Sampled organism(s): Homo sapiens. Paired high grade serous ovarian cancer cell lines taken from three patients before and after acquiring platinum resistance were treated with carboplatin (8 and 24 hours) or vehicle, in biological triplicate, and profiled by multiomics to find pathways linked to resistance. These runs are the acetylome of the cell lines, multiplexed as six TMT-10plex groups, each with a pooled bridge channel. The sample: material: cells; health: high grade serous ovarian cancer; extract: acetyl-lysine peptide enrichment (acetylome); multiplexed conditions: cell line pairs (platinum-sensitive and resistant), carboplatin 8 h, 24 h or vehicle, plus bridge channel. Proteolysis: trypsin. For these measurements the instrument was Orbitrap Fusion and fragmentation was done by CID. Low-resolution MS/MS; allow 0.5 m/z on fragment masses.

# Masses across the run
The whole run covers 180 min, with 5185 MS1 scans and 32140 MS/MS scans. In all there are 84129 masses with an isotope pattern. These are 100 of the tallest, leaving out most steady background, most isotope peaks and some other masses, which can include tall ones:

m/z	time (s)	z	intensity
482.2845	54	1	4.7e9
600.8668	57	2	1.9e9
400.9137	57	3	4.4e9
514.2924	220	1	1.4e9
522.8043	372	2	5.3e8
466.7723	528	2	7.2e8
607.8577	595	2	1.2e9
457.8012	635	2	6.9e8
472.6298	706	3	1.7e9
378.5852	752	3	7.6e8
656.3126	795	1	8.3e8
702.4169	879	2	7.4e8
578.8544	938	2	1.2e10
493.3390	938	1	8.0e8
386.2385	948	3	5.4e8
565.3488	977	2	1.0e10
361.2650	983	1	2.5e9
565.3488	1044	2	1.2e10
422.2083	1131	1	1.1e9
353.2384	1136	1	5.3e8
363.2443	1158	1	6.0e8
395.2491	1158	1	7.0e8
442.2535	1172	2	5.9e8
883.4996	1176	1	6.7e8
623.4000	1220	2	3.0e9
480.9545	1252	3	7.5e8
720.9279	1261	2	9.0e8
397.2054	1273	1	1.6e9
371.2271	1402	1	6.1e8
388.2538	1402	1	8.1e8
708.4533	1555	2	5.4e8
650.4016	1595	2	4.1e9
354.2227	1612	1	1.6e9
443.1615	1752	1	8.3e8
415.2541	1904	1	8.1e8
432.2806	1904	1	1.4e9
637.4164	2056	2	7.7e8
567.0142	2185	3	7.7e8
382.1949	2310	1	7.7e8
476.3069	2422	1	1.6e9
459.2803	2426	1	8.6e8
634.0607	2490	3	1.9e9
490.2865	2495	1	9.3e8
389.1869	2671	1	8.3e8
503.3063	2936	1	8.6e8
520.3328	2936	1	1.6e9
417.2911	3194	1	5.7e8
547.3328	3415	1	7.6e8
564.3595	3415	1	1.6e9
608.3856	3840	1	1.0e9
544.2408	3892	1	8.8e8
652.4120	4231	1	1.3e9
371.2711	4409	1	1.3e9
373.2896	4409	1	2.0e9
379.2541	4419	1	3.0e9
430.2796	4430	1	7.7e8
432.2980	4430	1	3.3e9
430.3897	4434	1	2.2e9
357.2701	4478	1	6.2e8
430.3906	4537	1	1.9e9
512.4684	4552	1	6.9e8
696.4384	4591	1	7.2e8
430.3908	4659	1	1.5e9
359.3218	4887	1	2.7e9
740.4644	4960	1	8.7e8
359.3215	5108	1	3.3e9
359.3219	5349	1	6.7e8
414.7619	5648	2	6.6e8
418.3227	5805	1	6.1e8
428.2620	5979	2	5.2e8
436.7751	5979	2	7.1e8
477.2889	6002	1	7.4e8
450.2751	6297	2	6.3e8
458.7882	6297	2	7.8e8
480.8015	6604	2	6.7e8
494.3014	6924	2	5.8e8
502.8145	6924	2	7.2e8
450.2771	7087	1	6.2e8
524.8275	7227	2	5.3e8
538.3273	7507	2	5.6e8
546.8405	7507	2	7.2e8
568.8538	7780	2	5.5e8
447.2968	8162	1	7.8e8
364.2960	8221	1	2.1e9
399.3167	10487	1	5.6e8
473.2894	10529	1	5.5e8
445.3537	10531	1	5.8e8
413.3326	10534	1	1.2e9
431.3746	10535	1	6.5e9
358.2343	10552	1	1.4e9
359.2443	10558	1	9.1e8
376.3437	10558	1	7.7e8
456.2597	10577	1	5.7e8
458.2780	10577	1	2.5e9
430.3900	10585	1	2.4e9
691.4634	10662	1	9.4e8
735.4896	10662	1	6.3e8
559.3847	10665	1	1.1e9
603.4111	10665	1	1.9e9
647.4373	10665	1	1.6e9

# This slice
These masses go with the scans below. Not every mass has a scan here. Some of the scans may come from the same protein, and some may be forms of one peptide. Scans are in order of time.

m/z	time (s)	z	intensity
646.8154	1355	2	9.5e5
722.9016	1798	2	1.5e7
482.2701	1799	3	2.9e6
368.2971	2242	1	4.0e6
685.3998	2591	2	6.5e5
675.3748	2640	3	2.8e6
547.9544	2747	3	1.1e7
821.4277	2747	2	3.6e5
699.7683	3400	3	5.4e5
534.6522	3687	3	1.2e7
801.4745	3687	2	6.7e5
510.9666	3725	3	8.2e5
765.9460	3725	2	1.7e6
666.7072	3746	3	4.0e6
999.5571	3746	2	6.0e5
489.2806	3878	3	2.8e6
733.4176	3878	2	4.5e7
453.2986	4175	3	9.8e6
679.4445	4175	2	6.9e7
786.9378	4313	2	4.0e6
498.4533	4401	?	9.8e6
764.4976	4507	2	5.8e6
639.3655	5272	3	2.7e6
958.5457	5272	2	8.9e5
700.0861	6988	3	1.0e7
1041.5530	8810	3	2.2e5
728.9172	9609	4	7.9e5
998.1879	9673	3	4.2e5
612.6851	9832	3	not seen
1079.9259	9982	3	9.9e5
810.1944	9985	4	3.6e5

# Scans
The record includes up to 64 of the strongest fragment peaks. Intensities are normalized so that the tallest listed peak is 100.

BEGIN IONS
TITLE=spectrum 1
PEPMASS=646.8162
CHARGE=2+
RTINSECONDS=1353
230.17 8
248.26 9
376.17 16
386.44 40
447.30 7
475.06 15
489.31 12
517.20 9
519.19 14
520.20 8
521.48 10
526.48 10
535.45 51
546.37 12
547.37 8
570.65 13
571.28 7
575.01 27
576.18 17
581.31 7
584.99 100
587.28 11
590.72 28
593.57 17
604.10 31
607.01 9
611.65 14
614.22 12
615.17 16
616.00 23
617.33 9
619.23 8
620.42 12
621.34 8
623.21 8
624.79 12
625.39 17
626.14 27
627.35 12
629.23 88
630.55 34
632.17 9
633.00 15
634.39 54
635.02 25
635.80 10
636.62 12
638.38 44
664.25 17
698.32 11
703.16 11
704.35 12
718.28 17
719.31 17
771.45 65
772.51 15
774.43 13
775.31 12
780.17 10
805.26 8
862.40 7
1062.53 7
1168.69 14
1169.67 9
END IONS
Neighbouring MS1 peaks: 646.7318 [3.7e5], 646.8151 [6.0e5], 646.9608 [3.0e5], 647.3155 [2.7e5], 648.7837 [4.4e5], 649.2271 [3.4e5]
Top candidate: (ac)-AQYK(ac)GAASEAGR
Match confidence: probable
Identified fragments:
- 519.19: y5
- 526.48: y10++
- 575.01: b4
- 581.31: y11-H2O++
- 614.22: b5-H2O
- 615.17: b5-NH3
- 632.17: b5
- 703.16: b6
- 718.28: y8
- 774.43: b7

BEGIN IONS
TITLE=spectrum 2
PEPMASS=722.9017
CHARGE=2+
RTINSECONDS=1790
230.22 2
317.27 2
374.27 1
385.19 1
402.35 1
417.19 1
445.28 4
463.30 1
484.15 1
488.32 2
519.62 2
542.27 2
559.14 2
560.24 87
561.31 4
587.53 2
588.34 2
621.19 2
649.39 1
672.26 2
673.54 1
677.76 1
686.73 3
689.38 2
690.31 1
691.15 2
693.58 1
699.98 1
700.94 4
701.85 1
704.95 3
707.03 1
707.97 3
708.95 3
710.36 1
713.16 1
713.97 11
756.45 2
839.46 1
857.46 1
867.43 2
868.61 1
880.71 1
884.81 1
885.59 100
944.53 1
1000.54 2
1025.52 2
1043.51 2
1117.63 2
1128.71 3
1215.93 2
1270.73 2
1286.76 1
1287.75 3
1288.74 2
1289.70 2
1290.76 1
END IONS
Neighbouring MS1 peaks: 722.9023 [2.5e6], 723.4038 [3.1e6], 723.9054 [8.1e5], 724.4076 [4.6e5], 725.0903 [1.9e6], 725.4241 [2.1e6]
Top candidate: (tmt)-SGADPVTSVGK(ac)R
Match confidence: secure
Identified fragments:
- 445.28: b3
- 560.24: b4
- 561.31: b4 isotope
- 689.38: y6
- 690.31: y6 isotope
- 713.97: p-H2O++
- 756.45: b6
- 885.59: y8
- 1000.54: y9
- 1043.51: b9
- 1128.71: y11
- 1270.73: b11

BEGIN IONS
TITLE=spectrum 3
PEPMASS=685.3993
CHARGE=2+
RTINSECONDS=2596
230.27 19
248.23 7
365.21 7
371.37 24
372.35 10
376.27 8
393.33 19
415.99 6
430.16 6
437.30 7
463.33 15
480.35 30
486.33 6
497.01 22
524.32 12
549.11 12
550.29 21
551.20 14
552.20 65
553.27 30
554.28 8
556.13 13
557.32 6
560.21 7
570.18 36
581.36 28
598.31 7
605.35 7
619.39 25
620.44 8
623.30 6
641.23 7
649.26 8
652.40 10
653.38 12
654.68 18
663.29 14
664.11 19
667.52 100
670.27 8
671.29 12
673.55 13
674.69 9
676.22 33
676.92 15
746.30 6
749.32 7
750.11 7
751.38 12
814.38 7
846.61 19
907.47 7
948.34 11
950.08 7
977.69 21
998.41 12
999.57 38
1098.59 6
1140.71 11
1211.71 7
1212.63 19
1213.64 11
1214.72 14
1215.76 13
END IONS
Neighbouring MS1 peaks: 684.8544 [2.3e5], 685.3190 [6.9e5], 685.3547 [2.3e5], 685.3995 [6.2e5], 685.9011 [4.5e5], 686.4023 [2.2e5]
Top candidate: (tmt)-YMGK(ac)GVSK(tmt)
Match confidence: secure
Identified fragments:
- 365.21: a1
- 376.27: y1
- 393.33: b1
- 463.33: y2
- 480.35: y7-H2O++
- 524.32: b2
- 581.36: b3
- 619.39: y4
- 620.44: y4 isotope
- 676.22: p-H2O++
- 751.38: b4
- 846.61: y6
- 907.47: b6
- 977.69: y7

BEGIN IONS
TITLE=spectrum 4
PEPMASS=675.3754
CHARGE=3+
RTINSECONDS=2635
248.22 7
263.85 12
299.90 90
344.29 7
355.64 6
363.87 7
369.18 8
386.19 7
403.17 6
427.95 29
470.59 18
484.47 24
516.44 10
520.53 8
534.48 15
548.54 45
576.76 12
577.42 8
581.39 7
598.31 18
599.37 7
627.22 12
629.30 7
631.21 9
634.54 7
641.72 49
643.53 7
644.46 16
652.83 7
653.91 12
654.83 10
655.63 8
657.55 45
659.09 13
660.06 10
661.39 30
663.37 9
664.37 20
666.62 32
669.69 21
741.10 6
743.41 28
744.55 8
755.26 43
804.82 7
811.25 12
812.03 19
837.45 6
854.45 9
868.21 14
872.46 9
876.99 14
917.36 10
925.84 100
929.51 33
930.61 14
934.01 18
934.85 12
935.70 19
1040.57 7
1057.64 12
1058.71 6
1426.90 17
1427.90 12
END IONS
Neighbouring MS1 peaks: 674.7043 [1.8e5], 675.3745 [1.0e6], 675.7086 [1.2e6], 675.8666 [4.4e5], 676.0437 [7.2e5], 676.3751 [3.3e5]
Top candidate: (tmt)-RPDQQLQGEGK(ac)IIDR
Match confidence: secure
Identified fragments:
- 299.90: b3++
- 363.87: b4++
- 403.17: y3
- 484.47: b6++
- 516.44: y4
- 548.54: b7++
- 576.76: b8++ or y10-H2O++
- 581.39: b3-NH3
- 598.31: b3
- 599.37: b3 isotope
- 641.72: b9++
- 743.41: y6
- 744.55: y6 isotope
- 755.26: b11++
- 837.45: b5-NH3
- 854.45: b5
- 868.21: b13++
- 872.46: y7
- 925.84: b14++
- 929.51: y8
- 930.61: y8 isotope
- 1040.57: y9-NH3
- 1057.64: y9
- 1058.71: y9 isotope
- 1426.90: y12
- 1427.90: y12 isotope

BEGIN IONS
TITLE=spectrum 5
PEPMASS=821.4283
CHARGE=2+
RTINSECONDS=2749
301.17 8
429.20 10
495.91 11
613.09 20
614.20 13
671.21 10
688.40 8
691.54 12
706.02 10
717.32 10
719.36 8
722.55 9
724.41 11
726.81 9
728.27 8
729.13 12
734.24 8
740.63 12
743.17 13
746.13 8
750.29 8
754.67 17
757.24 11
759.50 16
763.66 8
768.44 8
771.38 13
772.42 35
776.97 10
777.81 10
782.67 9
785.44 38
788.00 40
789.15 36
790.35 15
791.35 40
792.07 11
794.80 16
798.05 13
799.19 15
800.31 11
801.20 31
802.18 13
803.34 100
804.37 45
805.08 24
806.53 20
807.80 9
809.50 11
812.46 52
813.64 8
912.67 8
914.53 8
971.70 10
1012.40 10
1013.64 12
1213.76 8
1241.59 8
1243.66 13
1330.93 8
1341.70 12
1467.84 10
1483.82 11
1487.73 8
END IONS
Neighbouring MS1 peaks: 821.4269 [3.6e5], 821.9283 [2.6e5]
Top candidate: (tmt)-AQANGWGVMVSHR
Match confidence: secure
Identified fragments:
- 301.17: b1
- 429.20: b2
- 671.21: b5 or y12++
- 728.27: y6
- 768.44: y7-NH3
- 785.44: y7
- 812.46: p-H2O++
- 914.53: b7
- 971.70: y8
- 1013.64: b8
- 1213.76: y11
- 1243.66: b10
- 1330.93: b11
- 1341.70: y12
- 1467.84: b12

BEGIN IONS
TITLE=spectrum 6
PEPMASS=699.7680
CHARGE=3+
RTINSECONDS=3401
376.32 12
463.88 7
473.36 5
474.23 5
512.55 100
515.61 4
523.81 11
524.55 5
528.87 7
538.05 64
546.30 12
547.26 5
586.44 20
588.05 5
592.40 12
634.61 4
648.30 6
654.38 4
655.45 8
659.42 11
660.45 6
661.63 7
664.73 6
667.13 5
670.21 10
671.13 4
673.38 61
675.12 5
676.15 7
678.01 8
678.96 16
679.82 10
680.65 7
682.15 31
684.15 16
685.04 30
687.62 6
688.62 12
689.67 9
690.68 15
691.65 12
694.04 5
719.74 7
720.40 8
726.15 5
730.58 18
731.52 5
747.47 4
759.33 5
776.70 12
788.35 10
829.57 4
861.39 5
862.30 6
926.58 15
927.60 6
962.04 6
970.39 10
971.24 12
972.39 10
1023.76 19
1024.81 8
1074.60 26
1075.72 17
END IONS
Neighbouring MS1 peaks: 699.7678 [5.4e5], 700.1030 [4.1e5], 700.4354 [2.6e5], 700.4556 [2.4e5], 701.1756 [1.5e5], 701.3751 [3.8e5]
Top candidate: (tmt)-K(tmt)EETQPPVALK(ac)K(tmt)
Match confidence: secure
Identified fragments:
- 376.32: y1
- 463.88: y6++
- 512.55: y7++
- 538.05: b5++
- 546.30: y2
- 547.26: y2 isotope
- 586.44: b6++
- 659.42: y3
- 660.45: y3 isotope
- 720.40: b9++
- 730.58: y4
- 731.52: y4 isotope
- 776.70: b10++
- 829.57: y5
- 926.58: y6
- 927.60: y6 isotope
- 1023.76: y7
- 1024.81: y7 isotope
- 1074.60: b5
- 1075.72: b5 isotope

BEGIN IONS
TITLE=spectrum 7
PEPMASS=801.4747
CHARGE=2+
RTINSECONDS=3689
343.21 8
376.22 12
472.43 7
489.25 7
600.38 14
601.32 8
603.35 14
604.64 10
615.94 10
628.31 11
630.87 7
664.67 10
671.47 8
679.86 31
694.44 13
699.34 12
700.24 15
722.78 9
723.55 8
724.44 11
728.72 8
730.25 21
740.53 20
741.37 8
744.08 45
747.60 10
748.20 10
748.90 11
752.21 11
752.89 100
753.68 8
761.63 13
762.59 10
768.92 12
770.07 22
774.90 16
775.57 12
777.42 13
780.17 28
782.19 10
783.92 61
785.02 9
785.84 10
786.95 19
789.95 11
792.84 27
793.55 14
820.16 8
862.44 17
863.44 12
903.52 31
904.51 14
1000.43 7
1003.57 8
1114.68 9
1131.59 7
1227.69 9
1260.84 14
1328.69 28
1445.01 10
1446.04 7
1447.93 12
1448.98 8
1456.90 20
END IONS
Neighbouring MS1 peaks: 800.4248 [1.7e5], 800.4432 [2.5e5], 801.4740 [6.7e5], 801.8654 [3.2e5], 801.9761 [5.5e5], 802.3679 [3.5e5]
Top candidate: (tmt)-IGAEVYHNLK(tmt)
Match confidence: secure
Identified fragments:
- 343.21: b1
- 376.22: y1
- 472.43: y2-NH3
- 489.25: y2
- 600.38: b4
- 603.35: y3
- 699.34: b5
- 740.53: y4
- 741.37: y4 isotope
- 862.44: b6
- 863.44: b6 isotope
- 903.52: y5
- 904.51: y5 isotope
- 1131.59: y7

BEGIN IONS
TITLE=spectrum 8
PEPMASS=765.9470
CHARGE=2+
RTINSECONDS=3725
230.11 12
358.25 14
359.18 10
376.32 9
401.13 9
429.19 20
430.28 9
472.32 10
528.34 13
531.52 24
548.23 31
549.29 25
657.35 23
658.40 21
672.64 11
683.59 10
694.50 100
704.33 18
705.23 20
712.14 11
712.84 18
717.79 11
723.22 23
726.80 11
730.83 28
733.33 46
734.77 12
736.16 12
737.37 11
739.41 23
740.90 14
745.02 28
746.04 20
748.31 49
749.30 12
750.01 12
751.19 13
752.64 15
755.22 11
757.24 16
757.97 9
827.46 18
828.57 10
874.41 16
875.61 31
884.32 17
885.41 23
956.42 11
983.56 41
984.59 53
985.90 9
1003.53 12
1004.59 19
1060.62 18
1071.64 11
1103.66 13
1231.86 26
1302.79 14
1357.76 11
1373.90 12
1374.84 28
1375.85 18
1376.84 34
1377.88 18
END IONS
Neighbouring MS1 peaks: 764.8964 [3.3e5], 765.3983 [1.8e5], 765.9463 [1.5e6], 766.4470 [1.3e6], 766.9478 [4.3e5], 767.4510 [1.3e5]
Top candidate: (tmt)-AGAVEK(ac)GVPLYR
Match confidence: secure
Identified fragments:
- 358.25: b2
- 429.19: b3
- 528.34: b4
- 548.23: y4
- 657.35: b5
- 704.33: y6
- 827.46: b6
- 828.57: b6 isotope
- 874.41: y7
- 983.56: b8
- 1003.53: y8

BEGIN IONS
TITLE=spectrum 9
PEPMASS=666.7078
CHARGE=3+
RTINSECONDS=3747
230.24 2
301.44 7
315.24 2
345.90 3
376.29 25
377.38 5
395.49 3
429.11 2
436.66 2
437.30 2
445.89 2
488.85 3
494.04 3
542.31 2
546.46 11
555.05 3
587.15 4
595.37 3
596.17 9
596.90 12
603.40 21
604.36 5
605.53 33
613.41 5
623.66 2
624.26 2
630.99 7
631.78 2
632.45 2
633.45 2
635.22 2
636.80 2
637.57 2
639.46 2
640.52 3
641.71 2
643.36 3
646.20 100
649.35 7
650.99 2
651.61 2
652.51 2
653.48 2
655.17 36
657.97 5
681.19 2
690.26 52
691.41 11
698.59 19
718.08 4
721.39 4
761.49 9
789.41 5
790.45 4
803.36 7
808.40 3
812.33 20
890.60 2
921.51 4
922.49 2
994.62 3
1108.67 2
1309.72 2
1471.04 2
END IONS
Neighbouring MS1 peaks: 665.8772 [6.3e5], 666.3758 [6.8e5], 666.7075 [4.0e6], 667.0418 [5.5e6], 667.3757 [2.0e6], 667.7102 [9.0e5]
Top candidate: (tmt)-APPPESWNTVSGK(ac)K(tmt)
Match confidence: secure
Identified fragments:
- 345.90: y4++
- 376.29: y1
- 377.38: y1 isotope
- 395.49: y5++
- 445.89: y6++
- 488.85: b7-H2O++
- 546.46: y2
- 555.05: b8++
- 596.17: y8++
- 603.40: y3
- 604.36: y3 isotope
- 605.53: b9++
- 646.20: b10-H2O++
- 655.17: b10++
- 690.26: y4
- 691.41: y4 isotope
- 698.59: b11++
- 718.08: b12-H2O++
- 721.39: b5
- 789.41: y5
- 808.40: b6
- 812.33: b13++
- 890.60: y6
- 994.62: b7
- 1108.67: b8

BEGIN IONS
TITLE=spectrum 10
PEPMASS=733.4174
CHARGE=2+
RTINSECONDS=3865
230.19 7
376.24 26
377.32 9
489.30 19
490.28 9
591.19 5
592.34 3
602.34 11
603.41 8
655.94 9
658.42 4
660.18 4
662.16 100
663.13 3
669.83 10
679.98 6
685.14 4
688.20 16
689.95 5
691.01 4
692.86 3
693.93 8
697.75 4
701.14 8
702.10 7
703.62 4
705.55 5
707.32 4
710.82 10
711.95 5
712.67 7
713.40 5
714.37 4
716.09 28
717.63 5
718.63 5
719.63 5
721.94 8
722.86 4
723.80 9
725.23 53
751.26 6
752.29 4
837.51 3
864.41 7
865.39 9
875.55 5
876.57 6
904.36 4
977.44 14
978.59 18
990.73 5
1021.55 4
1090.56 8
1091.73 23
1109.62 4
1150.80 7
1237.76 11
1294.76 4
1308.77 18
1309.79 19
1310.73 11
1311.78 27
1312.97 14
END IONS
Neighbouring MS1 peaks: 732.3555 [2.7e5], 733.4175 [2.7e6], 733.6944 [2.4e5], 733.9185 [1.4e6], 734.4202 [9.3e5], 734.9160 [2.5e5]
Top candidate: (tmt)-SC(cam)NC(cam)LLLK(tmt)
Match confidence: probable
Identified fragments:
- 376.24: y1
- 377.32: y1 isotope
- 489.30: y2
- 591.19: b3
- 602.34: y3
- 725.23: p-NH3++
- 751.26: b4
- 864.41: b5
- 875.55: y5
- 977.44: b6
- 1090.56: b7

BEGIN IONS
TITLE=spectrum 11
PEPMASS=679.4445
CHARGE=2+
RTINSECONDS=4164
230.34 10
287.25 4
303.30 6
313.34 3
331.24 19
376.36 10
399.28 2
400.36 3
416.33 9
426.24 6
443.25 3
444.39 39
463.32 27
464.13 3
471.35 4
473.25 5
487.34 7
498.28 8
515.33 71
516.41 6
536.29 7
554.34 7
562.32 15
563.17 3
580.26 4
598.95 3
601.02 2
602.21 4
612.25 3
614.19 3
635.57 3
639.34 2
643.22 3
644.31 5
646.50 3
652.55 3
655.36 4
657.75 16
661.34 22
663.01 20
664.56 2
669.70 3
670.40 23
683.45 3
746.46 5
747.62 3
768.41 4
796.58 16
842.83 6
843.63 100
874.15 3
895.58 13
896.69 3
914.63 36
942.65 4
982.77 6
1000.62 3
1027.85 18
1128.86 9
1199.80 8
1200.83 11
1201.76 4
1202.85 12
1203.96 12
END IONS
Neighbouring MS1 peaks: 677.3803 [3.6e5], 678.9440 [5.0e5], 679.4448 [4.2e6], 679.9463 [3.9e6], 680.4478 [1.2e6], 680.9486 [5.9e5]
Top candidate: (tmt)-TIAPALVSK(tmt)
Match confidence: secure
Identified fragments:
- 303.30: a1
- 331.24: b1
- 376.36: y1
- 416.33: a2
- 426.24: b2-H2O
- 444.39: b2
- 463.32: y2
- 464.13: y2 isotope
- 487.34: a3
- 515.33: b3
- 516.41: b3 isotope
- 562.32: y3
- 563.17: y3 isotope
- 670.40: p-H2O++
- 683.45: b5
- 746.46: y5
- 747.62: y5 isotope
- 796.58: b6
- 843.63: y6
- 895.58: b7
- 914.63: y7
- 982.77: b8
- 1027.85: y8

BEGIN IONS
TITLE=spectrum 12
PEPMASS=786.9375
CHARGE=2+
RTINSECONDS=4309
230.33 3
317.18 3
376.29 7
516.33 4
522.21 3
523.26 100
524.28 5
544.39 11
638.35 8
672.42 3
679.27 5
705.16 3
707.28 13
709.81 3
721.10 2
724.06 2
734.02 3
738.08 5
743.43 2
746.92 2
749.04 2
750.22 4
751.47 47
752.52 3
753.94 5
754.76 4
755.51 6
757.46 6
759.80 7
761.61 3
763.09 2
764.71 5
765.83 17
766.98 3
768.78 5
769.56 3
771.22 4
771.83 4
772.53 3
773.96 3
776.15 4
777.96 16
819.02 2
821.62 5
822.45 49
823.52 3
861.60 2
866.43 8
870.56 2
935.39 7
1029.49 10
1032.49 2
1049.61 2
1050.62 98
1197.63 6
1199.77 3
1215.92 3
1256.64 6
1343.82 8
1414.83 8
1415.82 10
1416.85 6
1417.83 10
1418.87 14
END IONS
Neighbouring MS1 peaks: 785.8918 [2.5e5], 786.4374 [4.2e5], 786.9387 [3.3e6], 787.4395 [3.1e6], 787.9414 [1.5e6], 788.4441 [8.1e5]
Top candidate: (tmt)-SGK(ac)YDLDFK(tmt)
Match confidence: secure
Identified fragments:
- 317.18: b1
- 376.29: y1
- 516.33: a3
- 523.26: y2
- 524.28: y2 isotope
- 544.39: b3
- 638.35: y3
- 707.28: b4
- 751.47: y4
- 752.52: y4 isotope
- 777.96: p-H2O++
- 822.45: b5
- 823.52: b5 isotope
- 866.43: y5
- 935.39: b6
- 1029.49: y6
- 1032.49: b7-H2O
- 1050.62: b7
- 1197.63: b8
- 1199.77: y7
- 1256.64: y8

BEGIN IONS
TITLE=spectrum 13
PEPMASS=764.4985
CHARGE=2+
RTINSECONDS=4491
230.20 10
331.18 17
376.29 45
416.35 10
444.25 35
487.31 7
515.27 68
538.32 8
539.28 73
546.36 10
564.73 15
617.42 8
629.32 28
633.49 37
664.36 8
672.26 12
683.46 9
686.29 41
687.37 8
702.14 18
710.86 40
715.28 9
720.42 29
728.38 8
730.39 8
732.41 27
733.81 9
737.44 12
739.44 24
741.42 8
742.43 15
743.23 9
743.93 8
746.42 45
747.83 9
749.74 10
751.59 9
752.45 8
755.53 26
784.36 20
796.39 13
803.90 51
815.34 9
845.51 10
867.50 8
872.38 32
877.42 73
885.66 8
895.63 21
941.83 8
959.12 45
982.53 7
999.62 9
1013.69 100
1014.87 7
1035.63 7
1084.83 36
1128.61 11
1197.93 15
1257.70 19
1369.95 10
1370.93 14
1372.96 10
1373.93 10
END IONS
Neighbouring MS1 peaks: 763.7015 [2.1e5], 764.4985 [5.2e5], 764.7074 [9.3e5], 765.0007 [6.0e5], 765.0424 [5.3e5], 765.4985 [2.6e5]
Against scan 11, the neutral mass is about 170.11 Da heavier. Shared peaks include that scan's b1, b2, b3, b5, b6, b7, b8 and y1. Moved by the same mass: scan 11's y2 to 633.49 (y3 here), y3 to 732.41 (y4 here), y6 to 1013.69 (y7 here), y7 to 1084.83 (y8 here), y8 to 1197.93 (y9 here).
Top candidate: (tmt)-TIAPALVSK(ac)K(tmt)
Match confidence: secure
Identified fragments:
- 331.18: b1
- 376.29: y1
- 416.35: a2
- 444.25: b2
- 487.31: a3
- 515.27: b3
- 546.36: y2
- 633.49: y3
- 683.46: b5
- 732.41: y4
- 755.53: p-H2O++
- 796.39: b6
- 845.51: y5
- 895.63: b7
- 982.53: b8
- 1013.69: y7
- 1014.87: y7 isotope
- 1084.83: y8
- 1197.93: y9

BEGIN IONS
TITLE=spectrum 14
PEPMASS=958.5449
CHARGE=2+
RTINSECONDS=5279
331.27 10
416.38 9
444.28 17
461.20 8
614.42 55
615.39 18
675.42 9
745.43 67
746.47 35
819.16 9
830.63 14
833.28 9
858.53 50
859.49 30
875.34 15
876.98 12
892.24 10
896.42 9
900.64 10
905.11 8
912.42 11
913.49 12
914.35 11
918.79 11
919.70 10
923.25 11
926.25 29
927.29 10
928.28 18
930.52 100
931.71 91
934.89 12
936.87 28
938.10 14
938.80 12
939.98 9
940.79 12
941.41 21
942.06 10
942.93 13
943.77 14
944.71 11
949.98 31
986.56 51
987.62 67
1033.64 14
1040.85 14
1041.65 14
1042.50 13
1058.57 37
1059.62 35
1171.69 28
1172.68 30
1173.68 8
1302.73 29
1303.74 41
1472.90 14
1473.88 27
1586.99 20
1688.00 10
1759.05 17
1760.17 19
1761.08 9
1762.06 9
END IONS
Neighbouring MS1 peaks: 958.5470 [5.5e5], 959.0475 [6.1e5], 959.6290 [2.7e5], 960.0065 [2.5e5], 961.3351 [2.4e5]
Top candidate: (tmt)-TLK(ac)MIQPSASGSLVGR
Match confidence: secure
Identified fragments:
- 331.27: b1 or y3
- 416.38: a2
- 444.28: y4 or b2
- 614.42: b3
- 615.39: b3 isotope
- 675.42: y7
- 745.43: b4
- 746.47: y8
- 830.63: a5
- 858.53: b5
- 859.49: b5 isotope
- 913.49: y10-NH3
- 930.52: y10
- 949.98: p-H2O++
- 986.56: b6
- 1058.57: y11
- 1171.69: y12
- 1302.73: y13
- 1472.90: y14 or b12

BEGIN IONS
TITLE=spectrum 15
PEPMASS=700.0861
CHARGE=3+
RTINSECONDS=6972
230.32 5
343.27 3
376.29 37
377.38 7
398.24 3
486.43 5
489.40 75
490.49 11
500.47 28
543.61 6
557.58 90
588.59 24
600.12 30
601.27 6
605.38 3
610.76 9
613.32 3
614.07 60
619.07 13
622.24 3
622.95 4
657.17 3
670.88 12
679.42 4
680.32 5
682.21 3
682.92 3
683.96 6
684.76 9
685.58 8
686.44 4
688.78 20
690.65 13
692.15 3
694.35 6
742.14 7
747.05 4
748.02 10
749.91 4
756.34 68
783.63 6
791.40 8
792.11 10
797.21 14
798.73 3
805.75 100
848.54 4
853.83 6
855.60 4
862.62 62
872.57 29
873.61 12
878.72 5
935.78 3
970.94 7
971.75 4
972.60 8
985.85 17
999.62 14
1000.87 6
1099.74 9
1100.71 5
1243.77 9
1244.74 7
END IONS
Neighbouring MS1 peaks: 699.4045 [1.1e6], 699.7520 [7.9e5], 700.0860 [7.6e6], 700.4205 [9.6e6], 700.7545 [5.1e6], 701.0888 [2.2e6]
Compared with scan 7, this peptide measures about 496.30 Da heavier. Shared peaks include scan 7's b1, b4, b6, y1 and y2. Shifted by that mass: scan 7's y3 to 1099.74 (y7 here).
Top candidate: (tmt)-IGAEVYHNLK(ac)NVIK(tmt)
Match confidence: secure
Identified fragments:
- 343.27: b1
- 376.29: y1
- 377.38: y1 isotope
- 489.40: y2
- 490.49: y2 isotope
- 500.47: b7++ or y10+++
- 557.58: b8++
- 588.59: y3
- 600.12: b4
- 601.27: b4 isotope
- 614.07: b9++
- 619.07: y8++
- 694.35: p-H2O+++
- 756.34: b11++
- 805.75: b12++
- 855.60: y5-NH3
- 862.62: b6
- 872.57: y5
- 873.61: y5 isotope
- 878.72: y13++
- 985.85: y6
- 999.62: b7
- 1099.74: y7
- 1100.71: y7 isotope

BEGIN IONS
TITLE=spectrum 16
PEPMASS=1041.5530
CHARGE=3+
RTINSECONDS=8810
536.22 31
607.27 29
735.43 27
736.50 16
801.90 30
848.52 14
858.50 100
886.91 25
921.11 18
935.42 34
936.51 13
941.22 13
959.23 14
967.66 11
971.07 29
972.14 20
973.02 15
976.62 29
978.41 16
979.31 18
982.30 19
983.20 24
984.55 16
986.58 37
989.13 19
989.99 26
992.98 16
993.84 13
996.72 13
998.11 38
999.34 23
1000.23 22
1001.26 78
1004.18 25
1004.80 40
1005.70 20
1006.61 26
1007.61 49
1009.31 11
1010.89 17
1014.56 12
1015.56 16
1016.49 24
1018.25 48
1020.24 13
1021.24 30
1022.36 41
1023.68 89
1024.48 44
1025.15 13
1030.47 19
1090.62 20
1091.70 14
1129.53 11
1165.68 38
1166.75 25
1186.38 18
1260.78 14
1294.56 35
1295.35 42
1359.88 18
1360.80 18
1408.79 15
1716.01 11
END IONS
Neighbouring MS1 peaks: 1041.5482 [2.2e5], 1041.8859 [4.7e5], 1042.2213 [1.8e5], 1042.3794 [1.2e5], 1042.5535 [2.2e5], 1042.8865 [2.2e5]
Top candidate: (tmt)-SC(cam)NC(cam)LLLK(ac)VNQIGSVTESLQAC(cam)K(tmt)
Match confidence: secure
Identified fragments:
- 536.22: y2
- 607.27: y3
- 735.43: y4
- 736.50: y4 isotope
- 801.90: b11++
- 848.52: y5
- 886.91: b13++
- 921.11: b14-H2O++
- 935.42: y6
- 936.51: y6 isotope
- 1030.47: b16++
- 1090.62: b7
- 1091.70: b7 isotope
- 1165.68: y8
- 1166.75: y8 isotope
- 1294.56: b21++
- 1408.79: y11

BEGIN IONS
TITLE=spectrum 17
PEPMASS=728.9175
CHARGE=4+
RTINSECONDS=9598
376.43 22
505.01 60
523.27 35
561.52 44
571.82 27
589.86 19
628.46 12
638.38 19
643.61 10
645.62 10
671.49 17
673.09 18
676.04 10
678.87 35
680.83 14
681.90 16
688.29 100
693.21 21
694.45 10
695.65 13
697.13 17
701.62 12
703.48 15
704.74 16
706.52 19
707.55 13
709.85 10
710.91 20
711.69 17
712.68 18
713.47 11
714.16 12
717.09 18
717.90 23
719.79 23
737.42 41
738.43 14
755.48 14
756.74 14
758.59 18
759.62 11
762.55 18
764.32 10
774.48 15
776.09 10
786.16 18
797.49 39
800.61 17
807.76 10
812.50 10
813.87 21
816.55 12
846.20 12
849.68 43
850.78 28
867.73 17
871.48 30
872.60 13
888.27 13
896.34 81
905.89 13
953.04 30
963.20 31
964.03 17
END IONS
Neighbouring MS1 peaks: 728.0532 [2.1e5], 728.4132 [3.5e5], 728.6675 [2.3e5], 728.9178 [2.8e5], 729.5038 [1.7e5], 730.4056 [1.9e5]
Top candidate: (tmt)-GLVETAAHLGYSVVAINHIVDFK(tmt) isolated at M+1
Match confidence: secure
Identified fragments:
- 505.01: b8++
- 523.27: y2
- 561.52: b9++
- 589.86: b10++
- 628.46: b4
- 638.38: y3
- 671.49: b11++
- 688.29: b18+++
- 737.42: y4
- 738.43: y4 isotope
- 786.16: y12++
- 797.49: b21+++
- 813.87: b14++
- 849.68: b15++
- 867.73: y13++
- 871.48: b7
- 872.60: b7 isotope
- 896.34: y14++
- 953.04: y15++
- 963.20: b17++

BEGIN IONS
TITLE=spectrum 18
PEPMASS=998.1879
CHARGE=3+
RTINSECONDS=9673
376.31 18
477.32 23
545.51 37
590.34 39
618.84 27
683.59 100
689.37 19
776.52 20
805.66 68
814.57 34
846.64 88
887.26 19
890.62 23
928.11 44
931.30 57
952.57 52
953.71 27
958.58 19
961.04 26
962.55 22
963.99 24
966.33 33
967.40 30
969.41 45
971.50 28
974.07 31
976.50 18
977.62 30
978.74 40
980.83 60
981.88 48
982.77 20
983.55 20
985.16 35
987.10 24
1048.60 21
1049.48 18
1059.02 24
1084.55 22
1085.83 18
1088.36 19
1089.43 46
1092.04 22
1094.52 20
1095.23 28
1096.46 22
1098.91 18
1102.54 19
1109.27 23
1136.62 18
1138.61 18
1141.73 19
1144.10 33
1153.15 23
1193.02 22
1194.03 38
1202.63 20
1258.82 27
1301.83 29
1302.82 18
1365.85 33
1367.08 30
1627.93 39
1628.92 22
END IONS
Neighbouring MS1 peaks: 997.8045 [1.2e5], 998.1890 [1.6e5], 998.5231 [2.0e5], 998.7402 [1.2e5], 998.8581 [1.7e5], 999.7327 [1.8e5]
Top candidate: (tmt)-SFVLEFHFEPNDYFTNSVLTK(tmt)
Match confidence: secure
Identified fragments:
- 376.31: y1
- 477.32: y2
- 545.51: b7++
- 590.34: y3
- 618.84: b8++
- 683.59: b9++
- 689.37: y4
- 776.52: y5
- 805.66: b5
- 814.57: y12++
- 846.64: b12++
- 890.62: y6
- 928.11: b13++
- 952.57: b6 or y14++
- 1085.83: y16-H2O++
- 1089.43: b7
- 1094.52: y16++
- 1109.27: b16++
- 1138.61: y8
- 1258.82: b19++
- 1301.83: y9
- 1302.82: y9 isotope
- 1365.85: b9
- 1627.93: y12
- 1628.92: y12 isotope

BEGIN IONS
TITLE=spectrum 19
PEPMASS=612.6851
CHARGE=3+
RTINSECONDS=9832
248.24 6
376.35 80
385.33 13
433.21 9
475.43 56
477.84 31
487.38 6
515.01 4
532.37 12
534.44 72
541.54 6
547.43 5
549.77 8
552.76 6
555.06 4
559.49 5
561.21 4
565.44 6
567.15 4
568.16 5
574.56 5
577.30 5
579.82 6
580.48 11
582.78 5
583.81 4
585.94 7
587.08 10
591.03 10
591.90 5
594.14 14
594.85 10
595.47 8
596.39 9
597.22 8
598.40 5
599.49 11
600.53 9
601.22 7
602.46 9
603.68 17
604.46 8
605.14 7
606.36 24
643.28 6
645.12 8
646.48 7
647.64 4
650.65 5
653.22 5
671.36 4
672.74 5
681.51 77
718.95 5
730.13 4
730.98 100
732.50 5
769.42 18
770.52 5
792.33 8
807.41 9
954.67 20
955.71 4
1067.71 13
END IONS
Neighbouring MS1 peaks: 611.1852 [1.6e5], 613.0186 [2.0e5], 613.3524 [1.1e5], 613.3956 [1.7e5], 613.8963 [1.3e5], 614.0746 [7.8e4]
Top candidate: (tmt)-ETLAYFIYMVK(tmt)
Match confidence: secure
Identified fragments:
- 376.35: y1
- 385.33: y4++
- 475.43: y2
- 477.84: b6++
- 534.44: b7++
- 606.36: y3
- 681.51: b9++
- 730.98: b10++
- 769.42: y4
- 770.52: y4 isotope
- 807.41: b5
- 954.67: b6
- 955.71: b6 isotope
- 1067.71: b7

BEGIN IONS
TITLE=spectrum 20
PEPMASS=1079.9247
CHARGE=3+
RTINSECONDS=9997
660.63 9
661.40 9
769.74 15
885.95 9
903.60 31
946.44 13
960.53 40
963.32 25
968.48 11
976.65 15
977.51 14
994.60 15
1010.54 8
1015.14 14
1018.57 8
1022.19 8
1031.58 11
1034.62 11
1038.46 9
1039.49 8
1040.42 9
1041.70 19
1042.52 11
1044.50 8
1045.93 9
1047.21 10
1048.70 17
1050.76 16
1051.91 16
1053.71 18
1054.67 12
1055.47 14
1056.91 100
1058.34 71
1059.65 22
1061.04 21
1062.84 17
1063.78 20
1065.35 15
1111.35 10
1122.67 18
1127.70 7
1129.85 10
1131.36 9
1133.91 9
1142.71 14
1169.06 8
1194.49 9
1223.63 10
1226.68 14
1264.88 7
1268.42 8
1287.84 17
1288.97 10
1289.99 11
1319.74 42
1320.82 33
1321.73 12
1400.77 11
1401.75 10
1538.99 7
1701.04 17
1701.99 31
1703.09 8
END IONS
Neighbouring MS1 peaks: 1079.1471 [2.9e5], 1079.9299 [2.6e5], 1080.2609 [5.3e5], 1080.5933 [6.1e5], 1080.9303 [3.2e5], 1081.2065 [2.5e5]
Top candidate: (tmt)-NAFVNQPTADLHPNGLPPSYTIILLFR
Match confidence: probable
Identified fragments:
- 660.63: y11++
- 661.40: b4 or y5
- 769.74: b12++
- 903.60: b6 or b15++
- 1038.46: y8
- 1056.91: b18++
- 1287.84: b10
- 1288.97: b10 isotope
- 1319.74: y11
- 1320.82: y11 isotope
- 1400.77: b11
- 1401.75: b11 isotope
- 1701.04: y15

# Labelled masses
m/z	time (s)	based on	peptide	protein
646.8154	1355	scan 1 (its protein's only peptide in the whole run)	(ac)-AQYK(ac)GAASEAGR	FAM50A (rests on one peptide)
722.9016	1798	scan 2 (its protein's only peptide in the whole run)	(tmt)-SGADPVTSVGK(ac)R	BRF1 (rests on one peptide)
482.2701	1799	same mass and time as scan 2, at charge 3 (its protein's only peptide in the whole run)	(tmt)-SGADPVTSVGK(ac)R	BRF1 (rests on one peptide)
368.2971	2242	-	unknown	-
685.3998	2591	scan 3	(tmt)-YMGK(ac)GVSK(tmt)	ENO1
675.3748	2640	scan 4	(tmt)-RPDQQLQGEGK(ac)IIDR	SERBP1
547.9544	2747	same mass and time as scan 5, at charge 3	(tmt)-AQANGWGVMVSHR	ENO1
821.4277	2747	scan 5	(tmt)-AQANGWGVMVSHR	ENO1
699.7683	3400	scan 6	(tmt)-K(tmt)EETQPPVALK(ac)K(tmt)	SERBP1
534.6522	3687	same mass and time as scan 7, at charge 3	(tmt)-IGAEVYHNLK(tmt)	ENO1
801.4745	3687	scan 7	(tmt)-IGAEVYHNLK(tmt)	ENO1
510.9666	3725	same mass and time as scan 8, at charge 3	(tmt)-AGAVEK(ac)GVPLYR	ENO1
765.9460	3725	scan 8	(tmt)-AGAVEK(ac)GVPLYR	ENO1
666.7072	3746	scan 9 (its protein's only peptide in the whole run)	(tmt)-APPPESWNTVSGK(ac)K(tmt)	OTUD4 (rests on one peptide)
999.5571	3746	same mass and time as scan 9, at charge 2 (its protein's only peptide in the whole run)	(tmt)-APPPESWNTVSGK(ac)K(tmt)	OTUD4 (rests on one peptide)
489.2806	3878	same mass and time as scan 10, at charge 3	(tmt)-SC(cam)NC(cam)LLLK(tmt)	ENO1
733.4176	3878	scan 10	(tmt)-SC(cam)NC(cam)LLLK(tmt)	ENO1
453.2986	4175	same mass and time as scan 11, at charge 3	(tmt)-TIAPALVSK(tmt)	ENO1
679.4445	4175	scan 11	(tmt)-TIAPALVSK(tmt)	ENO1
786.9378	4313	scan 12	(tmt)-SGK(ac)YDLDFK(tmt)	ENO1
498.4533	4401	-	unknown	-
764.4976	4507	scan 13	(tmt)-TIAPALVSK(ac)K(tmt)	ENO1
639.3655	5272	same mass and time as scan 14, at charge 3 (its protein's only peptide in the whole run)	(tmt)-TLK(ac)MIQPSASGSLVGR	GMNN (rests on one peptide)
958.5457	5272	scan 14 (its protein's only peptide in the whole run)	(tmt)-TLK(ac)MIQPSASGSLVGR	GMNN (rests on one peptide)
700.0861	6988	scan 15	(tmt)-IGAEVYHNLK(ac)NVIK(tmt)	ENO1
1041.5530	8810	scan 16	(tmt)-SC(cam)NC(cam)LLLK(ac)VNQIGSVTESLQAC(cam)K(tmt)	ENO1
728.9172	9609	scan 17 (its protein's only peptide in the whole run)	(tmt)-GLVETAAHLGYSVVAINHIVDFK(tmt) isolated at M+1	RPP30 (rests on one peptide)
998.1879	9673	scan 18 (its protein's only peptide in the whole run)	(tmt)-SFVLEFHFEPNDYFTNSVLTK(tmt)	NAP1L4 (rests on one peptide)
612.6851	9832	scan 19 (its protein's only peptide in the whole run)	(tmt)-ETLAYFIYMVK(tmt)	SAP30L (rests on one peptide)
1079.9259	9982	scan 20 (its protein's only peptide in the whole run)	(tmt)-NAFVNQPTADLHPNGLPPSYTIILLFR	COL12A1 (rests on one peptide)
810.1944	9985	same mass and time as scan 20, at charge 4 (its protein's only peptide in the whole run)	(tmt)-NAFVNQPTADLHPNGLPPSYTIILLFR	COL12A1 (rests on one peptide)

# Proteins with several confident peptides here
- Scans 3, 5, 7, 8, 10, 11, 12, 13, 15 and 16: 10 peptides of Alpha-enolase (ENO1, P06733). These scans cover residues 57-64, 72-81, 121-132, 184-197, 254-262, 336-358 and 360-372 of its 434 residues.
- Scans 4 and 6: 2 peptides of SERPINE1 mRNA-binding protein 1 (SERBP1, Q8NC51). These scans cover residues 92-103 and 112-126 of its 408 residues.